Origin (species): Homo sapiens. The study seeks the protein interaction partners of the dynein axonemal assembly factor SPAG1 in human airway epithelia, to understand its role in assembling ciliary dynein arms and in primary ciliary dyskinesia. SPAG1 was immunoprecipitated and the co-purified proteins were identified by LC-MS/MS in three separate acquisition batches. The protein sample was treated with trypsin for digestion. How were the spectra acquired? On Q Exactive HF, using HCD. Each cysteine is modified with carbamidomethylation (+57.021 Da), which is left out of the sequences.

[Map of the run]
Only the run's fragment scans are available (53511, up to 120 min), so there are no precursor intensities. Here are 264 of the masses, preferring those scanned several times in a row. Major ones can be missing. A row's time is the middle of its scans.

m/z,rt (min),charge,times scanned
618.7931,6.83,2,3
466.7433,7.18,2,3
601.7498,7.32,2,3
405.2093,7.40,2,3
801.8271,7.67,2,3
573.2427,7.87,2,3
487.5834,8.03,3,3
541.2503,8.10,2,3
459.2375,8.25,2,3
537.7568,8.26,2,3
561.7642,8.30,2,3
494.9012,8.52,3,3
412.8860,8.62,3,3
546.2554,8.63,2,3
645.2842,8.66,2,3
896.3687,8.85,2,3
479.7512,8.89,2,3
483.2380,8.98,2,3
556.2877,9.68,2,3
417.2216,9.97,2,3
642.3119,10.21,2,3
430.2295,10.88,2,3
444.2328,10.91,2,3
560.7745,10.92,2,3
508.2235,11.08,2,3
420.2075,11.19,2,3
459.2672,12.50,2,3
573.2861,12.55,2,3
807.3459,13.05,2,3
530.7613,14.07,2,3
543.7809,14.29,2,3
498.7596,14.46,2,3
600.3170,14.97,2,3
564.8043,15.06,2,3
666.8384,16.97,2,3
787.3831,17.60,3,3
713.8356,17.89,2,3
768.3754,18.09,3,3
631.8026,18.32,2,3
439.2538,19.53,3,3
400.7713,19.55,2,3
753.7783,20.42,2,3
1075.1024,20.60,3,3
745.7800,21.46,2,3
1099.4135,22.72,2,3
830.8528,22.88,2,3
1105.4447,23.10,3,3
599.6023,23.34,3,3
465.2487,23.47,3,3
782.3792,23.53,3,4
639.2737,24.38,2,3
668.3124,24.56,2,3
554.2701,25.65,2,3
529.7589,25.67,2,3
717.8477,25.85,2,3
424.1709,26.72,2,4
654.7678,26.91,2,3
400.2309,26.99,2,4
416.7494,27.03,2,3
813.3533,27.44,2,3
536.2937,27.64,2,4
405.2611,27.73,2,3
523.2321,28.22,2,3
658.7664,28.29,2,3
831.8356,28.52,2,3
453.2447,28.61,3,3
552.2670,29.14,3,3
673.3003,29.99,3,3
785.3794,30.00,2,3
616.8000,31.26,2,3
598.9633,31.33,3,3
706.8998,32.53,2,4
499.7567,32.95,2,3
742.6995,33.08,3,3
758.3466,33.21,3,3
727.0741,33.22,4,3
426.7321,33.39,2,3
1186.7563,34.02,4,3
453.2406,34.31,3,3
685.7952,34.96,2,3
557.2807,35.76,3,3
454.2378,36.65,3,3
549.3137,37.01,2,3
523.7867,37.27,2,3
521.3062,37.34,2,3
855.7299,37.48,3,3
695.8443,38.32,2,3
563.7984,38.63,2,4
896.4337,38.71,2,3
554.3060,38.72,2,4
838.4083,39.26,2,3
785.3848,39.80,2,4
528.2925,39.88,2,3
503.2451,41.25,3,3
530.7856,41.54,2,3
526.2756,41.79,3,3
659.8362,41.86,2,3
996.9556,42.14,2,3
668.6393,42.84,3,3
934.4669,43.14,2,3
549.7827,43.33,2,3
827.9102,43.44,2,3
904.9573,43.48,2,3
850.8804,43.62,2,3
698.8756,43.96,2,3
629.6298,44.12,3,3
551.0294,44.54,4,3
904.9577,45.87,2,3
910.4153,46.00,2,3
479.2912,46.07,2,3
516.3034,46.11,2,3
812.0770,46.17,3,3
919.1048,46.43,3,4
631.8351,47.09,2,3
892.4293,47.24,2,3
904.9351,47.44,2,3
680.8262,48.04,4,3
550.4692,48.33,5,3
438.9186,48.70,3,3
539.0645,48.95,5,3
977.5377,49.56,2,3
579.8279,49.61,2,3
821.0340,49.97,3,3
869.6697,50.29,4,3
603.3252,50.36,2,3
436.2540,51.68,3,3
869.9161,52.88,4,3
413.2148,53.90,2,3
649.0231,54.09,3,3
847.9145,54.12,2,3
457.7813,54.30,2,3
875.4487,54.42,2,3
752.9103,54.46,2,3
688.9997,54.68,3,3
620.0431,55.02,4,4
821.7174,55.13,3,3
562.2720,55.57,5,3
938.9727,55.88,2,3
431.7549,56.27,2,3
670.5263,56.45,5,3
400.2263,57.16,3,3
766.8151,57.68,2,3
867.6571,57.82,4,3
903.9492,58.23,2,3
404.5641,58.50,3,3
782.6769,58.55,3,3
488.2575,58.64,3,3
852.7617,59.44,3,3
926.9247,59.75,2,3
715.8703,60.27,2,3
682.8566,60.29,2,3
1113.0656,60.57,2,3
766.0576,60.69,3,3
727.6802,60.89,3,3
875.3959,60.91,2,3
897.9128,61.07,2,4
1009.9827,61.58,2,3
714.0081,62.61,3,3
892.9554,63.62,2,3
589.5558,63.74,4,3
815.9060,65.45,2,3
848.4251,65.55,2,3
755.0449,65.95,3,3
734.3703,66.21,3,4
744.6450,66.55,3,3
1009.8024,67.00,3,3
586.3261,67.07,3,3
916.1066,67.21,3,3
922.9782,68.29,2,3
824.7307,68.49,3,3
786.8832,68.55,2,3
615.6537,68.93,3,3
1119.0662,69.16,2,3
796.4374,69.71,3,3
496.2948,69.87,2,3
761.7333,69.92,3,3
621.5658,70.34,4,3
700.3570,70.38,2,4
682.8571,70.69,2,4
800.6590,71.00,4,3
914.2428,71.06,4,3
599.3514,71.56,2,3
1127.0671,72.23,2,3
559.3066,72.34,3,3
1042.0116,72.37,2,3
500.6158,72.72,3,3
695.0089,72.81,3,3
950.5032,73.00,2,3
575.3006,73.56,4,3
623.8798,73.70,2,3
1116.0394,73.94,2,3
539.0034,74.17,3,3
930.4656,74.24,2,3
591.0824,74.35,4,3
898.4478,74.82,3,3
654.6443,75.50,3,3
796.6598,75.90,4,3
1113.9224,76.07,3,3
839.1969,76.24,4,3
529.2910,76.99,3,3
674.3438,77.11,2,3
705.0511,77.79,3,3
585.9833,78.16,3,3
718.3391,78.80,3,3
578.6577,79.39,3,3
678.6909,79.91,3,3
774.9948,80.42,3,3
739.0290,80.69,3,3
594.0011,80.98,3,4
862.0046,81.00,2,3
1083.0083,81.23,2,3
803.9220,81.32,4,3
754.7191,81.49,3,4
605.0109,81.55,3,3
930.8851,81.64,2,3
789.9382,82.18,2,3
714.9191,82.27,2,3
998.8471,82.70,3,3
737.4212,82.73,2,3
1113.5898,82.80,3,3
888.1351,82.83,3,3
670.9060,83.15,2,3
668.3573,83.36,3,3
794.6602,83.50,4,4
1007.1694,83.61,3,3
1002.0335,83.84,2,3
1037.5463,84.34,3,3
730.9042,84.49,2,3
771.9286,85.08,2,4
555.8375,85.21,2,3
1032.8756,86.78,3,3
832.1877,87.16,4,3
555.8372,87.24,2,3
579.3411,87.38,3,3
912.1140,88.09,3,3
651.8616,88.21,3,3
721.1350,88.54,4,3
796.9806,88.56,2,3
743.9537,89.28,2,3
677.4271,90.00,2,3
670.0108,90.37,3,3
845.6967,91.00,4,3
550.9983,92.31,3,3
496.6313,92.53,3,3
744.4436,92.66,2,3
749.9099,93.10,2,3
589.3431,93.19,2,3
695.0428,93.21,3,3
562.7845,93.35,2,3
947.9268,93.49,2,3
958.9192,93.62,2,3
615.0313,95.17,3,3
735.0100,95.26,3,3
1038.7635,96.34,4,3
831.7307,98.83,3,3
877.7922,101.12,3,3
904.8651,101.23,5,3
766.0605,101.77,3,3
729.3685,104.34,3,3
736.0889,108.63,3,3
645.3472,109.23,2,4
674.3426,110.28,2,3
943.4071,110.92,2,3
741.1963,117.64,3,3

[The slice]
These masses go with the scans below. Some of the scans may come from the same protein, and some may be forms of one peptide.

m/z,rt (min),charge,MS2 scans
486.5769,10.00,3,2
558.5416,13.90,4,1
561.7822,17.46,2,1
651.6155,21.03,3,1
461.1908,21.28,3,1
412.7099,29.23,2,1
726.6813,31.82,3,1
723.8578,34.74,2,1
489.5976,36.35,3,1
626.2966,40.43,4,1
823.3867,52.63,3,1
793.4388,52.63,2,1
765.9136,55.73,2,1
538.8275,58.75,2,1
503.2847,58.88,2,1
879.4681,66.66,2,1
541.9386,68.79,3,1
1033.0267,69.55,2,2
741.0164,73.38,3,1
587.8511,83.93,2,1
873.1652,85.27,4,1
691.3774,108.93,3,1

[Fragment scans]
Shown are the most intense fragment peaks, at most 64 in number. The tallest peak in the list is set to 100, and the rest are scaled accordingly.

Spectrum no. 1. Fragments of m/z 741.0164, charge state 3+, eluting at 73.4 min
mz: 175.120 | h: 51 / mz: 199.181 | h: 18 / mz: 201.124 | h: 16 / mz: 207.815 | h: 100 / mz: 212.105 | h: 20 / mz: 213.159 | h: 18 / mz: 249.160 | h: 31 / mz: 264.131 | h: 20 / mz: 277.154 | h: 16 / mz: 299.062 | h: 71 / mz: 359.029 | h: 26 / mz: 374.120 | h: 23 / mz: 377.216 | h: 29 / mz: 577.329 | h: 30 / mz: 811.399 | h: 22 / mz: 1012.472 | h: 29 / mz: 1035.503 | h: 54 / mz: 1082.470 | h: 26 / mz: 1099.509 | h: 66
Annotation: y(1) +R (175.120), y(3) +TT (377.216), y(5) +SL (577.329), y(7) +SM[Oxidation] (811.399), y(9) +SN (1012.472), y(10) +S (1099.509), b(2) +YL (277.154), y(10)-64 (1035.503), y(10)-17 (1082.470), a(2) (249.160), LS internal (201.124), VL internal (213.159), DEE internal (374.120)
Likeliest peptide: YLDEELM[Oxidation]VLSSNSM[Oxidation]SLTTR
Probability correct: 90%

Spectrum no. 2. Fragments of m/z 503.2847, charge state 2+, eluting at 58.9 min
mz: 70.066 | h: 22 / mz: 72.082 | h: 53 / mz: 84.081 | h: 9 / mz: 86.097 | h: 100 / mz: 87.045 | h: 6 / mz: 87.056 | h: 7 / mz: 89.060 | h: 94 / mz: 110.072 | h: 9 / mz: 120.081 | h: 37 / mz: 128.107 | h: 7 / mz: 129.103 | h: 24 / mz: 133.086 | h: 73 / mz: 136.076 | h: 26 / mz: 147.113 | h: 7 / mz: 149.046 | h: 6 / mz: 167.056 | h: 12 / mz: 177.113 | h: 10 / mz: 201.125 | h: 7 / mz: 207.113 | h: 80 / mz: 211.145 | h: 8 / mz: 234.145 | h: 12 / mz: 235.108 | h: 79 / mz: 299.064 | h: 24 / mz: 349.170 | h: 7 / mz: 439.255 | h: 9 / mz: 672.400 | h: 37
Annotation: y(1) +K (147.113), y(2) +S (234.145), y(3) +D (349.170), b(2) +SF (235.108), y(1)-18 (129.103), a(2) (207.113), PL internal (211.145), PLLD internal (439.255), immonium P (70.066), immonium V (72.082), immonium K-17 (84.081), immonium L/I (86.097), immonium F (120.081)
Likeliest peptide: SFVPLLDSK
Probability correct: 99%

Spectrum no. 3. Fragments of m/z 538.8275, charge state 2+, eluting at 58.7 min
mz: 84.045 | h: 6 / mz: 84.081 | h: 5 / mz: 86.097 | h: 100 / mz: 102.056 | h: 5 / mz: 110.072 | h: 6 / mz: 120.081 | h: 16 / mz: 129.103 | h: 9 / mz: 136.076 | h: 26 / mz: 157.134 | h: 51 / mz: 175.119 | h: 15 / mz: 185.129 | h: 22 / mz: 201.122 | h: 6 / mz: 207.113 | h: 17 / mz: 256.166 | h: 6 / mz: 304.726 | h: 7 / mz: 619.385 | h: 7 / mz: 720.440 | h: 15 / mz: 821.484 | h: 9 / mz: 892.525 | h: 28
Annotation: y(1) +R (175.119), y(5) (619.385), y(6) +T (720.440), y(7) +T (821.484), y(8) +A (892.525), b(2) +AI (185.129), b(3) +A (256.166), a(2) (157.134), immonium L/I (86.097), immonium F (120.081)
Likeliest peptide: AIATTALIFR
Probability correct: 99%

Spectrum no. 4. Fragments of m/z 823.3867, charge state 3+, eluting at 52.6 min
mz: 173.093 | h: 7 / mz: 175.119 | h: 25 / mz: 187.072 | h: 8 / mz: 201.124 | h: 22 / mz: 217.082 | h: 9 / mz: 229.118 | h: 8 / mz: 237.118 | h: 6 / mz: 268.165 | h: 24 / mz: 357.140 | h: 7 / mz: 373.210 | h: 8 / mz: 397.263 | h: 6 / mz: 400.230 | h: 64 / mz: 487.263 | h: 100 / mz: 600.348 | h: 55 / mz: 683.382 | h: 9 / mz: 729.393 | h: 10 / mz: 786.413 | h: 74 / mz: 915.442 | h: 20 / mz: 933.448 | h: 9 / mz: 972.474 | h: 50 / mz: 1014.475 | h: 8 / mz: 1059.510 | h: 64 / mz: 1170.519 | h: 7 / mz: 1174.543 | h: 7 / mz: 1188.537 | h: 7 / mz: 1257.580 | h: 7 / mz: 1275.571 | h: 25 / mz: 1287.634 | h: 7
Annotation: y(1) +R (175.119), y(3) +PQ (400.230), y(4) +S (487.263), y(5) +I (600.348), y(6) +E (729.393), y(7) +G (786.413), y(8) +E (915.442), y(9) +G (972.474), y(10) +S (1059.510), y(11) +E (1188.537), y(12) +S (1275.571), b(2) +AT (173.093), b(4) +LS (373.210), b(10) (933.448), y(11)-18 (1170.519), y(12)-18 (1257.580), b(3)-18 (268.165), GE internal (187.072), LS internal (201.124), SE internal (217.082), LD internal (229.118)
Likeliest peptide: ATLSSTSGLDLM[Oxidation]SESGEGEISPQR
Probability correct: 99%

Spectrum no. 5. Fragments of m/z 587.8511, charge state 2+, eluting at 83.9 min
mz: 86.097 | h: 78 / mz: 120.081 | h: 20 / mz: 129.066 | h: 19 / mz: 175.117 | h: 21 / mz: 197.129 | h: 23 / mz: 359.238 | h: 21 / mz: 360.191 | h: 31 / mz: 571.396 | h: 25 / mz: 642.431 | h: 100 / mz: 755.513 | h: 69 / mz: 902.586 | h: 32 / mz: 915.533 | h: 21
Annotation: y(1) +R (175.117), y(3) +LA (359.238), y(5) +LV (571.396), y(6) +A (642.431), y(7) +L (755.513), y(8) +F (902.586), b(2) +AG (129.066), immonium L/I (86.097), immonium F (120.081)
Likeliest peptide: AGGSFLALVLAR
Probability correct: 99%

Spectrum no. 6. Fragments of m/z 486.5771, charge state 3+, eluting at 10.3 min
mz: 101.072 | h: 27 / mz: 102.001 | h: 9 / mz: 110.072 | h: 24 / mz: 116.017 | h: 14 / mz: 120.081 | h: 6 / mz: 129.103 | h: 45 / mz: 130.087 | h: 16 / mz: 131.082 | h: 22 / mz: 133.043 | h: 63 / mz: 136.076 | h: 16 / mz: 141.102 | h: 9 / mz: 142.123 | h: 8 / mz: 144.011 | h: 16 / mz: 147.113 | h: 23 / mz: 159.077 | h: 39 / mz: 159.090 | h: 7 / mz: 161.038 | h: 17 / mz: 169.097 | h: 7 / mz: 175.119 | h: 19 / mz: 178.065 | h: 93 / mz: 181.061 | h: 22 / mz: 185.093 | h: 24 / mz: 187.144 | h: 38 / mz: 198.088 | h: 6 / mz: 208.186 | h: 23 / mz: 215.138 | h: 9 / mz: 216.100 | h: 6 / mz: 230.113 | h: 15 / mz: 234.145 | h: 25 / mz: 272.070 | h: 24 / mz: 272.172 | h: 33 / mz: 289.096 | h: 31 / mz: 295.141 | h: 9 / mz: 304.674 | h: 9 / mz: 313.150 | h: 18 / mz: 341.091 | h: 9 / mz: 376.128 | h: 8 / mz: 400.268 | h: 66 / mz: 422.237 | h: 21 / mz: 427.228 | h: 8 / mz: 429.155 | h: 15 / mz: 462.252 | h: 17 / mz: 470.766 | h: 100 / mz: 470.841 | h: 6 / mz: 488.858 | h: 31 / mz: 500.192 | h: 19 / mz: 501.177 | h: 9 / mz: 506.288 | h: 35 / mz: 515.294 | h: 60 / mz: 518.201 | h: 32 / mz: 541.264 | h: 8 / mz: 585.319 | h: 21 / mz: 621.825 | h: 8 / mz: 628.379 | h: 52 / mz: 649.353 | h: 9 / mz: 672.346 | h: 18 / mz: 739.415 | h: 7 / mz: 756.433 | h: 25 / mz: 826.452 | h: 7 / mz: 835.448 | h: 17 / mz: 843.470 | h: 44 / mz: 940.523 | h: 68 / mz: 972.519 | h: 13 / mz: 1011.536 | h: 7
Annotation: y(1) +R (175.119), y(2) +P (272.172), y(3) +K (400.268), y(4) +D (515.294), y(5) +L (628.379), y(6) +Q (756.433), y(7) +S (843.470), y(7)^2 (422.237), y(8) +P (940.523), y(8)^2 (470.766), y(9)^2 +A (506.288), y(11)^2 +SA (585.319), y(12)^2 +Q (649.353), b(2) +CQ (289.096), b(3) +S (376.128), b(5) +AA (518.201), y(6)-17 (739.415), y(7)-17 (826.452), y(8)-17^2 (462.252), b(2)-17 (272.070), b(4)-18 (429.155), b(5)-18 (500.192), b(5)-17 (501.177), a(1) (133.043), SA-28 internal (131.082), AP-28 internal (141.102), SA internal (159.077), AP internal (169.097), PS internal (185.093), QS-18 internal (198.088), QS internal (216.100), SAA internal (230.113), PSQ-18 internal (295.141), PSQ internal (313.150), PSQLD internal (541.264), immonium Q (101.072)
Likeliest peptide: CQSAAPSQLDKPR
Probability correct: 99%

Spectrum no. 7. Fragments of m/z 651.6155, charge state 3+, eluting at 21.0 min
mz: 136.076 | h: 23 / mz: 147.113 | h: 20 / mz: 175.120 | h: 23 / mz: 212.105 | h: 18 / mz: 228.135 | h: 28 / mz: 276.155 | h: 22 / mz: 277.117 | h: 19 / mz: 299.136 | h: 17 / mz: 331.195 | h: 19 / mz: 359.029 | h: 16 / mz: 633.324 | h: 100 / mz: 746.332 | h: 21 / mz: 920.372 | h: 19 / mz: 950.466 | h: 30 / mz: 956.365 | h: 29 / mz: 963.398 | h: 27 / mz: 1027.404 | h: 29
Annotation: y(1) +K (147.113), y(3) +PS (331.195), y(8) (956.365), y(9) +A (1027.404), y(16)^2 (920.372), y(9)-64 (963.398), PNS internal (299.136)
Likeliest peptide: IPNSETFHAASCM[Oxidation]CPSK
Probability correct: 90%

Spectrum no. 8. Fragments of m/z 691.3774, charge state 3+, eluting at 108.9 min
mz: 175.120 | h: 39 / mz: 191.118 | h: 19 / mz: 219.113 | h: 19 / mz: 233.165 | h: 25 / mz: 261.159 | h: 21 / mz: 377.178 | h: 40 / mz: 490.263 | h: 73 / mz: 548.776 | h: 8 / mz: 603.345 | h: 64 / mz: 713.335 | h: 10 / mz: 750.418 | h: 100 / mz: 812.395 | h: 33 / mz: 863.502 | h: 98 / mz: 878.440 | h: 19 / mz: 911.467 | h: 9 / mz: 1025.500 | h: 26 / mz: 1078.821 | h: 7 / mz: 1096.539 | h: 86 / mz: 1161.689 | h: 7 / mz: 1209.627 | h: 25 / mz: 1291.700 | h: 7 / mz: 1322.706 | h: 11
Annotation: y(1) +R (175.120), y(3) +SD (377.178), y(4) +L (490.263), y(5) +L (603.345), y(6) +F (750.418), y(7) +L (863.502), b(2) +FA (219.113), b(6) (713.335), b(7) +V (812.395), b(8) +V (911.467), b(9) +N (1025.500), b(10) +A (1096.539), b(10)^2 (548.776), b(11) +I (1209.627), b(12) +L (1322.706), a(2) (191.118), LF-28 internal (233.165), LF internal (261.159)
Likeliest peptide: FAEVEHVVNAILFLLSDR
Probability correct: 99%

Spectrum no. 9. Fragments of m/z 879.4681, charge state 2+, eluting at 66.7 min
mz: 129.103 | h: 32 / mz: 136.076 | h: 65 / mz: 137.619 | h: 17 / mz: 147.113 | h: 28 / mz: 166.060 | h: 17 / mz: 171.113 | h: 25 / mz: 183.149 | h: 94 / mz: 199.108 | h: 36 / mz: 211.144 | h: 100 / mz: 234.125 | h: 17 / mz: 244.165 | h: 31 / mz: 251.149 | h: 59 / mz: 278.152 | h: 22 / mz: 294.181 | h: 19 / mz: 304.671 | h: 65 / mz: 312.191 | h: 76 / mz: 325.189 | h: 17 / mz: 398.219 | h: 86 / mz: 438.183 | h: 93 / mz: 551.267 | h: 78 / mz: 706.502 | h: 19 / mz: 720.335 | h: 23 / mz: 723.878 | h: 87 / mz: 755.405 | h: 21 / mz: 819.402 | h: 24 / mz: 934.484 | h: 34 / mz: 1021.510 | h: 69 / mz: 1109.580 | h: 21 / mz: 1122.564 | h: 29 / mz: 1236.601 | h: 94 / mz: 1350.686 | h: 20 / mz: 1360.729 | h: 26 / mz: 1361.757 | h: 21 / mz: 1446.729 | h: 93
Annotation: y(1) +K (147.113), y(2) +M (278.152), y(3) +C (438.183), y(4) +I (551.267), y(8) (934.484), y(9) +S (1021.510), y(10) +T (1122.564), y(11) +N (1236.601), y(13) +PL (1446.729), y(13)^2 (723.878), b(2) +IP (211.144), b(3) +T (312.191), y(1)-18 (129.103), b(3)-18 (294.181), a(2) (183.149), PT-28 internal (171.113), PT internal (199.108), PLN internal (325.189)
Likeliest peptide: IPTPLNTSGVQVICMK
Probability correct: 99%

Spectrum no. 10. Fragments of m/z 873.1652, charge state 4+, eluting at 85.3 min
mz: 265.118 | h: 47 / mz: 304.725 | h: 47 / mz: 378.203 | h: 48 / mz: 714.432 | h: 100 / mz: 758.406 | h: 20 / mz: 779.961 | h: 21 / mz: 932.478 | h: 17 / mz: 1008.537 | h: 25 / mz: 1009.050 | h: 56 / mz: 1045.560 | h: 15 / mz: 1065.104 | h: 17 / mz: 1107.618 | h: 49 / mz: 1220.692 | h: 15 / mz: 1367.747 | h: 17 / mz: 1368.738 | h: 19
Annotation: none
Likeliest peptide: not identified

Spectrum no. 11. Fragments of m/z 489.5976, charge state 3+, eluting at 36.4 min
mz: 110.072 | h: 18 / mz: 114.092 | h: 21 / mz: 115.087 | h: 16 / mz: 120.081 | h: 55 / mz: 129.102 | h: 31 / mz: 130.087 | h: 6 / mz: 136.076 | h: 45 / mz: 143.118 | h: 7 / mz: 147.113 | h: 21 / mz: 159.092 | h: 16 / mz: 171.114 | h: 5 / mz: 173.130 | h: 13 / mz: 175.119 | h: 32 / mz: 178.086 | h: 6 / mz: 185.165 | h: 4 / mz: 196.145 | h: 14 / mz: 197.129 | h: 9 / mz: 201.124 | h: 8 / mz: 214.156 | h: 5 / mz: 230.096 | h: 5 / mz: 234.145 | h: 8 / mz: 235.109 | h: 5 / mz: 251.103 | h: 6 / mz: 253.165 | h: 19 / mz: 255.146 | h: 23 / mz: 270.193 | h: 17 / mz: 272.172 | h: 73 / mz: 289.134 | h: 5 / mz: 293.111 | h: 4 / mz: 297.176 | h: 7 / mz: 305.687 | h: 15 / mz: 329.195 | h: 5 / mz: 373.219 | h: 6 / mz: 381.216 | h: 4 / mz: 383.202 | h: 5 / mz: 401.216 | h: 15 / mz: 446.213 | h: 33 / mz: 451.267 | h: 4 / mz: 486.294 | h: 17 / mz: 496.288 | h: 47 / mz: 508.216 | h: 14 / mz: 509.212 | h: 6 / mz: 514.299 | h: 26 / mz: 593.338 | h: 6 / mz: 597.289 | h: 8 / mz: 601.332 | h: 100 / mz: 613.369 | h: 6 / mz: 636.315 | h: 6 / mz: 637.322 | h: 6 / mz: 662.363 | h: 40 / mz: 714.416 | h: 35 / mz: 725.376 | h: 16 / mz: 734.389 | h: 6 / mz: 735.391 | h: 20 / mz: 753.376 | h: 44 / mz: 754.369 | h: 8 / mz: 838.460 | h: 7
Annotation: y(1) +R (175.119), y(2) +P (272.172), y(3) +E (401.216), y(4) +L (514.299), y(5) +S (601.332), y(6) +I (714.416), b(2) +LR (270.193), b(4) +PE (496.288), b(5) +P (593.338), b(5)^2 (297.176), b(6) +C (753.376), y(2)-17 (255.146), y(3)-18 (383.202), b(2)-17 (253.165), a(6) (725.376), IS-28 internal (173.130), IS internal (201.124)
Likeliest peptide: LRPEPCISLEPR
Probability correct: 99%

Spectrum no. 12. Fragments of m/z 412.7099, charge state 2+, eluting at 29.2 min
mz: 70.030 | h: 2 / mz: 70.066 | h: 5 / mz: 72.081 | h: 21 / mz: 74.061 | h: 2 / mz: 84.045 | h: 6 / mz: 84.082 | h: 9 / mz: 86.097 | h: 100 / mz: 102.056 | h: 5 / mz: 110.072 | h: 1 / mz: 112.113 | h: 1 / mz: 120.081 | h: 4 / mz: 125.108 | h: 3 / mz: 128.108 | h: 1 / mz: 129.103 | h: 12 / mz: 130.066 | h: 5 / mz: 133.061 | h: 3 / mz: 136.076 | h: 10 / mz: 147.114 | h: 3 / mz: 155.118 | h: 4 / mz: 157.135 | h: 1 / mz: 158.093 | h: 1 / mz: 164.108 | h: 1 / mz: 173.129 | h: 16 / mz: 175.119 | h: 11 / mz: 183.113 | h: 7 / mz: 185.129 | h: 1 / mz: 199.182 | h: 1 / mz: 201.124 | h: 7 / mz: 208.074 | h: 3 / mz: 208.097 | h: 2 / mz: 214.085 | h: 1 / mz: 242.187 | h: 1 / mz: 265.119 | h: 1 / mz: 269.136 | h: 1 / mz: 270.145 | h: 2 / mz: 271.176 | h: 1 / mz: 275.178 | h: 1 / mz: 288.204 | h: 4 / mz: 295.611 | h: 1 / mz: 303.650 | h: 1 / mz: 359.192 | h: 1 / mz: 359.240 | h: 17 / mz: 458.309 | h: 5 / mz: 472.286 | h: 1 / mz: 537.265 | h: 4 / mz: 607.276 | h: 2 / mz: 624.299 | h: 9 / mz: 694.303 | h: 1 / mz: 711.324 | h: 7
Annotation: y(1) +R (175.119), y(5) (537.265), y(5)^2 (269.136), y(6) +S (624.299), b(2) +TV (201.124), y(1)-17 (158.093), y(6)-17 (607.276), y(6)-18^2 (303.650), b(2)-18 (183.113), b(3)-18 (270.145), a(1) (74.061), a(2) (173.129), immonium V (72.081)
Likeliest peptide: TVSSSSTR
Probability correct: 90%

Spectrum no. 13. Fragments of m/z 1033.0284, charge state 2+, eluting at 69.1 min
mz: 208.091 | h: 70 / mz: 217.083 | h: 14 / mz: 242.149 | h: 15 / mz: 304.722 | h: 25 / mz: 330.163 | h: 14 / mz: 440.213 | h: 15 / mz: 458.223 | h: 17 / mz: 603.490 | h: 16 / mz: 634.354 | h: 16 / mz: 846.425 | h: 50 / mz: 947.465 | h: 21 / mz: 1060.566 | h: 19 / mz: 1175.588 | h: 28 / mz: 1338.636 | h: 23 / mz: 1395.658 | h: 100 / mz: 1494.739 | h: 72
Annotation: y(6) (634.354), y(8) +PD (846.425), y(9) +T (947.465), y(10) +L (1060.566), y(11) +D (1175.588), y(12) +Y (1338.636), y(13) +G (1395.658), y(14) +V (1494.739), b(2) +QI (242.149), b(4) +SE (458.223), b(4)-18 (440.213), SE internal (217.083), ISE internal (330.163)
Likeliest peptide: QISEIVGYDLTPDSGTTLR
Probability correct: 99%

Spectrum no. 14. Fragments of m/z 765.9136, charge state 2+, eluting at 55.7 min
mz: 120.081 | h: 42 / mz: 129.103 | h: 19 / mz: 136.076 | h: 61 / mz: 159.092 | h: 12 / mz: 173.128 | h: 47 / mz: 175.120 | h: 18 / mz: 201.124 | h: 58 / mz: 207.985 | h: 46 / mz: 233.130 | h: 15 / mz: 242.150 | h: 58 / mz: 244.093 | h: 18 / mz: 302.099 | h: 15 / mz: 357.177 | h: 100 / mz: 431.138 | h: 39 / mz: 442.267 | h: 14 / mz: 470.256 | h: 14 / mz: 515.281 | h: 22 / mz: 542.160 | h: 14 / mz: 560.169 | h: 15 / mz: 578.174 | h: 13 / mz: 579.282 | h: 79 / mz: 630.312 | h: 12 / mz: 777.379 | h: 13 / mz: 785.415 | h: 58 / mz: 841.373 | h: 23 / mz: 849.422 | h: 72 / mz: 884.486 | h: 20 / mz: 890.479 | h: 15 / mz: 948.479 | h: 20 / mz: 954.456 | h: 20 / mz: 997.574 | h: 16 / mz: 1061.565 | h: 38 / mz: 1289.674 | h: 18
Annotation: y(1) +R (175.120), y(7) (849.422), y(8) +V (948.479), y(9) +I (1061.565), y(11) +DI (1289.674), b(2) +IQ (242.150), b(3) +D (357.177), b(4) +I (470.256), y(7)-64 (785.415), y(8)-64 (884.486), a(4) (442.267)
Likeliest peptide: IQDIIVPTM[Oxidation]DTIR
Probability correct: 99%

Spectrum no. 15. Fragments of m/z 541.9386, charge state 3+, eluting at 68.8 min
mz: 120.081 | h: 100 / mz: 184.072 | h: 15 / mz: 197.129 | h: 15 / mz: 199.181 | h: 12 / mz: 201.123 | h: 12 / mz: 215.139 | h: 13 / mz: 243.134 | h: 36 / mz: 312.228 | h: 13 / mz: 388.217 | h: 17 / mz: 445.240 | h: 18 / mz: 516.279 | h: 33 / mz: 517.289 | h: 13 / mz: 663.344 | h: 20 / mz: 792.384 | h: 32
Annotation: y(4) (388.217), y(5) +G (445.240), y(6) +A (516.279), y(7) +F (663.344), y(8) +E (792.384), b(2) +EL (243.134), a(2) (215.139), immonium F (120.081)
Likeliest peptide: ELFSNLQEFAGPSGK
Probability correct: 90%

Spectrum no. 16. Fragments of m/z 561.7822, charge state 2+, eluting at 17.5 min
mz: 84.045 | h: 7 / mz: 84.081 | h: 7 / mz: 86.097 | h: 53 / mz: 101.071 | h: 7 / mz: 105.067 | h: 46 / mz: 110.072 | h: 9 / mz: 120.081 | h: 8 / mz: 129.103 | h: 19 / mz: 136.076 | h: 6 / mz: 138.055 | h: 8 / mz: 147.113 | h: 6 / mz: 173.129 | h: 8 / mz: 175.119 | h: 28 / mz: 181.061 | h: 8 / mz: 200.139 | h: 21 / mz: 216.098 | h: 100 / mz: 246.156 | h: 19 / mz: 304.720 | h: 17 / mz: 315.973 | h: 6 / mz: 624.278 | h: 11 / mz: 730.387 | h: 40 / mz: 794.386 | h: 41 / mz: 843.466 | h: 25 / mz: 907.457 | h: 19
Annotation: y(1) +R (175.119), y(5) (624.278), y(7) +GL (794.386), y(8) +I (907.457), b(2) +SQ (216.098), y(7)-64 (730.387), y(8)-64 (843.466), immonium Q-17 (84.045), immonium L/I (86.097), immonium Q (101.071)
Likeliest peptide: SQIGLNTM[Oxidation]SR
Probability correct: 90%

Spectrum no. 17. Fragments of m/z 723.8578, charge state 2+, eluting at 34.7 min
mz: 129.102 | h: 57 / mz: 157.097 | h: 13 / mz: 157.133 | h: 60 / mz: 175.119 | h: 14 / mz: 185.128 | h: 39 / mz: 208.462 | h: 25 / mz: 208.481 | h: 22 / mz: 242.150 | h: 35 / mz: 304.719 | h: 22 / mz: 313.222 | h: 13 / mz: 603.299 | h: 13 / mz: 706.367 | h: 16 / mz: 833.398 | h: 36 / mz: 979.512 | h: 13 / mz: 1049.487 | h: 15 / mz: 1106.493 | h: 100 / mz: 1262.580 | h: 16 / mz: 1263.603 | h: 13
Annotation: y(1) +R (175.119), y(7) (833.398), y(10) +GSE (1106.493), y(12) +GV (1262.580), b(2) +AI (185.128), b(3) +G (242.150), a(2) (157.133), GV-28 internal (129.102), GV internal (157.097)
Likeliest peptide: AIGVGSETEDAELR
Probability correct: 99%

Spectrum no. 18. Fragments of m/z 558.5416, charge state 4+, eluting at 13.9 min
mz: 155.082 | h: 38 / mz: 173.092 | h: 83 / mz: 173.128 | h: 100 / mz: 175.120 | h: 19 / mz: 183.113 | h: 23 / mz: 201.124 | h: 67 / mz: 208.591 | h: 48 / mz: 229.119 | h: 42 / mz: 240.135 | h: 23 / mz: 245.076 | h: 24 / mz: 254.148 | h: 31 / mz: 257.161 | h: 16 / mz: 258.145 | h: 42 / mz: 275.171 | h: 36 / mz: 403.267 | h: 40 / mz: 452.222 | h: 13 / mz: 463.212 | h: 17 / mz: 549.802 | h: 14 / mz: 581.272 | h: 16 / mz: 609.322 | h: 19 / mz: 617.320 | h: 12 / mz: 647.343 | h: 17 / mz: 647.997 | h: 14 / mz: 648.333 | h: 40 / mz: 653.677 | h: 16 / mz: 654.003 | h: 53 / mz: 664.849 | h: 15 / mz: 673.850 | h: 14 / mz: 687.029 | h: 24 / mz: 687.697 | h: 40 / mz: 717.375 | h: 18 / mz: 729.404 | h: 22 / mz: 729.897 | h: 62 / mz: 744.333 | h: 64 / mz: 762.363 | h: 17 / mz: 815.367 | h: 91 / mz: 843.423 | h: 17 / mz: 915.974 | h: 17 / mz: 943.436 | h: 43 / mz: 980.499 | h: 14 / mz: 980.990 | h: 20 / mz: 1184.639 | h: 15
Annotation: y(1) +R (175.120), y(16)^2 (915.974), b(2) +LS (201.124), b(7) (729.404), b(18)^2 (980.499), b(2)-18 (183.113), a(2) (173.128)
Likeliest peptide: LSSLNLTPDPEM[Oxidation]EPPPKPPR
Probability correct: 45%

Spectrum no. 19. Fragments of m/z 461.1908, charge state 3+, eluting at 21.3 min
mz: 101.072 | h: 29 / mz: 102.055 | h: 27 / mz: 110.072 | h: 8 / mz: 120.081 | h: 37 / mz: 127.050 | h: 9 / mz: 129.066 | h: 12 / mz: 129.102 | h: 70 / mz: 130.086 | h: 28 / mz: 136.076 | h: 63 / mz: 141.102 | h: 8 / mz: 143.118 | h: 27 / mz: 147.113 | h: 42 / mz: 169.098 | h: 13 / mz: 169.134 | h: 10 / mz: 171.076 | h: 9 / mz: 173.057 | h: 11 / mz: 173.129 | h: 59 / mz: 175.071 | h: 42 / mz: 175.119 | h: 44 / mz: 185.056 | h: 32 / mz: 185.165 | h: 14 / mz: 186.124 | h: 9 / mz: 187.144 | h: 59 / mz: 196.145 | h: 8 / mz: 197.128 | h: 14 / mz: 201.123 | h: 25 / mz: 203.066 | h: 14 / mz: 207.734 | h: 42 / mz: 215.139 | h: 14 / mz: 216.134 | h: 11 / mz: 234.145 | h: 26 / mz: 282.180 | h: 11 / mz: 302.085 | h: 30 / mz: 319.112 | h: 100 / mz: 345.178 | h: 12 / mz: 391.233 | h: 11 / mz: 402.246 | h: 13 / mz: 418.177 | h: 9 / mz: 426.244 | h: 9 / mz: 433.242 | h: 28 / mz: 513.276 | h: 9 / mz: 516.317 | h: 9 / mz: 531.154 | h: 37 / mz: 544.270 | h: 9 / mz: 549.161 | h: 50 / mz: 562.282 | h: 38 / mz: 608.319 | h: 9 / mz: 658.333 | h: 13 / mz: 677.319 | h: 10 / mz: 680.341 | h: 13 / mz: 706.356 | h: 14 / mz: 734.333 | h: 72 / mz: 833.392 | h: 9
Annotation: none
Likeliest peptide: no confident match

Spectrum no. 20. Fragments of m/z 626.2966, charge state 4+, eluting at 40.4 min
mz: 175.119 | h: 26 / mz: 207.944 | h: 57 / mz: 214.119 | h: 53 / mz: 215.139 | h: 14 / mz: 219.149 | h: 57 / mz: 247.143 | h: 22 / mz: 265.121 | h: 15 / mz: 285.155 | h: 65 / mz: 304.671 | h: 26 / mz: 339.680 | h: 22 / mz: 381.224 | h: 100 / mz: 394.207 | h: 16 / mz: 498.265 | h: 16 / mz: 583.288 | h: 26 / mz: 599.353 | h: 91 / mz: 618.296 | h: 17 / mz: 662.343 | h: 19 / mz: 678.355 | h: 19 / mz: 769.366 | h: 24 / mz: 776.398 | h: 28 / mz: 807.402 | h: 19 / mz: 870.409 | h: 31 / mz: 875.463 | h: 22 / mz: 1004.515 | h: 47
Annotation: y(3) +PHK (381.224), y(5) +SD (583.288), y(6) +W (769.366), y(7) +T (870.409), b(2) +VN (214.119), b(3) +A (285.155), b(5) +VN (498.265), b(7)-18 (678.355)
Likeliest peptide: VNAVNPTVVM[Oxidation]TSM[Oxidation]GQATWSDPHK
Probability correct: 90%

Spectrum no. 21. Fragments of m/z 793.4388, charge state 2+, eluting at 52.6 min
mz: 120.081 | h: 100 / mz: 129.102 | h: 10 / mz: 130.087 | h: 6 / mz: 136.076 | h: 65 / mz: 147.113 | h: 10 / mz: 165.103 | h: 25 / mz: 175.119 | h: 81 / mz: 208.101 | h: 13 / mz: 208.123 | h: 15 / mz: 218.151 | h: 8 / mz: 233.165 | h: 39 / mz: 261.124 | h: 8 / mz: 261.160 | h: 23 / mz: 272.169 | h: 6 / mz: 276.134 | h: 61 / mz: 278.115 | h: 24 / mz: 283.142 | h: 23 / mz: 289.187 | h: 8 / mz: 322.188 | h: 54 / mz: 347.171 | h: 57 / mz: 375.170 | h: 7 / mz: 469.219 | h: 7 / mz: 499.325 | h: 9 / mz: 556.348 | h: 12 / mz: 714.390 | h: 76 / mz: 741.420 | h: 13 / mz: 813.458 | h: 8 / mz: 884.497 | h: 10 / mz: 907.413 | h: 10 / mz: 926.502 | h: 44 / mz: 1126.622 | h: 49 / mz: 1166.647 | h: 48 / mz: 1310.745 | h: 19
Annotation: y(1) +K (147.113), y(2) +A (218.151), y(3) +A (289.187), y(5) +PI (499.325), y(6) +G (556.348), y(8) +GQ (741.420), y(10) +GQ (926.502), y(12) +SL (1126.622), y(14) +AI (1310.745), b(2) +FQ (276.134), b(3) +A (347.171), y(1)-18 (129.102), y(1)-17 (130.087), QGP internal (283.142), immonium F (120.081)
Likeliest peptide: FQAISLGQGQGPIAAK
Probability correct: 99%

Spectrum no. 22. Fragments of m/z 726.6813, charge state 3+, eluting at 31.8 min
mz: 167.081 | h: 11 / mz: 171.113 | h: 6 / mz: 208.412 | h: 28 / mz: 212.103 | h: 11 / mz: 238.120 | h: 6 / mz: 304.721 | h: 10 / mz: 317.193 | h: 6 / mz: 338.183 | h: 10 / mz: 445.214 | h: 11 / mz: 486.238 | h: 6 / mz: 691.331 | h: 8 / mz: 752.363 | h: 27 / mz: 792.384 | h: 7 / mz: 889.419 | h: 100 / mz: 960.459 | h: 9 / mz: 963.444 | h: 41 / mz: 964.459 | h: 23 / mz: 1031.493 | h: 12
Annotation: y(8) (889.419), y(8)^2 (445.214), y(9) +A (960.459), y(10) +A (1031.493), b(3) +SLH (338.183), b(7) (752.363), b(9) +PN (963.444), PN internal (212.103)
Likeliest peptide: SLHLEGDPNPSAAPTSTCAPR
Probability correct: 90%

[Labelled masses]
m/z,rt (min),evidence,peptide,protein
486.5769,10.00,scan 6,CQSAAPSQLDKPR,PLEKHS1
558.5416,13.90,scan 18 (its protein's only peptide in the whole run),LSSLNLTPDPEM[Oxidation]EPPPKPPR (only a guess),"MICAL1, if the peptide is right (rests on one peptide)"
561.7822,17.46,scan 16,SQIGLNTM[Oxidation]SR,SPATA18
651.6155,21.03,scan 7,IPNSETFHAASCM[Oxidation]CPSK,PLEKHS1
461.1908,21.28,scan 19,no label,-
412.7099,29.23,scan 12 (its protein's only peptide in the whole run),TVSSSSTR,CCDC178 (rests on one peptide)
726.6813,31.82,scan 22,SLHLEGDPNPSAAPTSTCAPR,SNTN
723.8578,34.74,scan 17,AIGVGSETEDAELR,COL21A1
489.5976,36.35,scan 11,LRPEPCISLEPR,"KPRP (or a close relative), a contaminant"
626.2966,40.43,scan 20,VNAVNPTVVM[Oxidation]TSM[Oxidation]GQATWSDPHK,DCXR
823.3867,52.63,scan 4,ATLSSTSGLDLM[Oxidation]SESGEGEISPQR,LMO7
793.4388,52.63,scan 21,FQAISLGQGQGPIAAK,DNAH12
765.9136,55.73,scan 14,IQDIIVPTM[Oxidation]DTIR,DNAH12
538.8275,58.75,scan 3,AIATTALIFR,SNTN
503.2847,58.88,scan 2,SFVPLLDSK,DYNC2I1
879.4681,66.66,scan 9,IPTPLNTSGVQVICMK,AP2M1
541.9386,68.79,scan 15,ELFSNLQEFAGPSGK,TMT1A
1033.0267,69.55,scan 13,QISEIVGYDLTPDSGTTLR,DNAH12
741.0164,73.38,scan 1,YLDEELM[Oxidation]VLSSNSM[Oxidation]SLTTR,LMO7
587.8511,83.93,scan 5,AGGSFLALVLAR,DYNC2I1
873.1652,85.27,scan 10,no label,-
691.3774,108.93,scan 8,FAEVEHVVNAILFLLSDR,DCXR

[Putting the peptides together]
- Scans 1 and 4: 2 peptides of LIM domain only protein 7 (LMO7, Q8WWI1). These scans cover residues 1006-1029 and 1274-1292 of its 1683 residues.
- Scans 2 and 5: 2 peptides of Cytoplasmic dynein 2 intermediate chain 1 (DYNC2I1, Q8WVS4). These scans cover residues 667-675 and 1014-1025 of its 1066 residues.
- Scans 3 and 22: 2 peptides of Sentan (SNTN, A6NMZ2). These scans cover residues 12-32 and 59-68 of its 147 residues.
- Scans 6 and 7: 2 peptides of Isoform 1 of Pleckstrin homology domain-containing family S member 1 (PLEKHS1, Q5SXH7-1). These scans cover residues 412-441 of its 462 residues.
- Scans 8 and 20: 2 peptides of L-xylulose reductase (DCXR, Q7Z4W1). These scans cover residues 174-196 and 209-226 of its 244 residues.
- Scans 13, 14 and 21: 3 peptides of Dynein axonemal heavy chain 12 (DNAH12, Q6ZR08). These scans cover residues 781-799, 1861-1873 and 2524-2539 of its 3092 residues.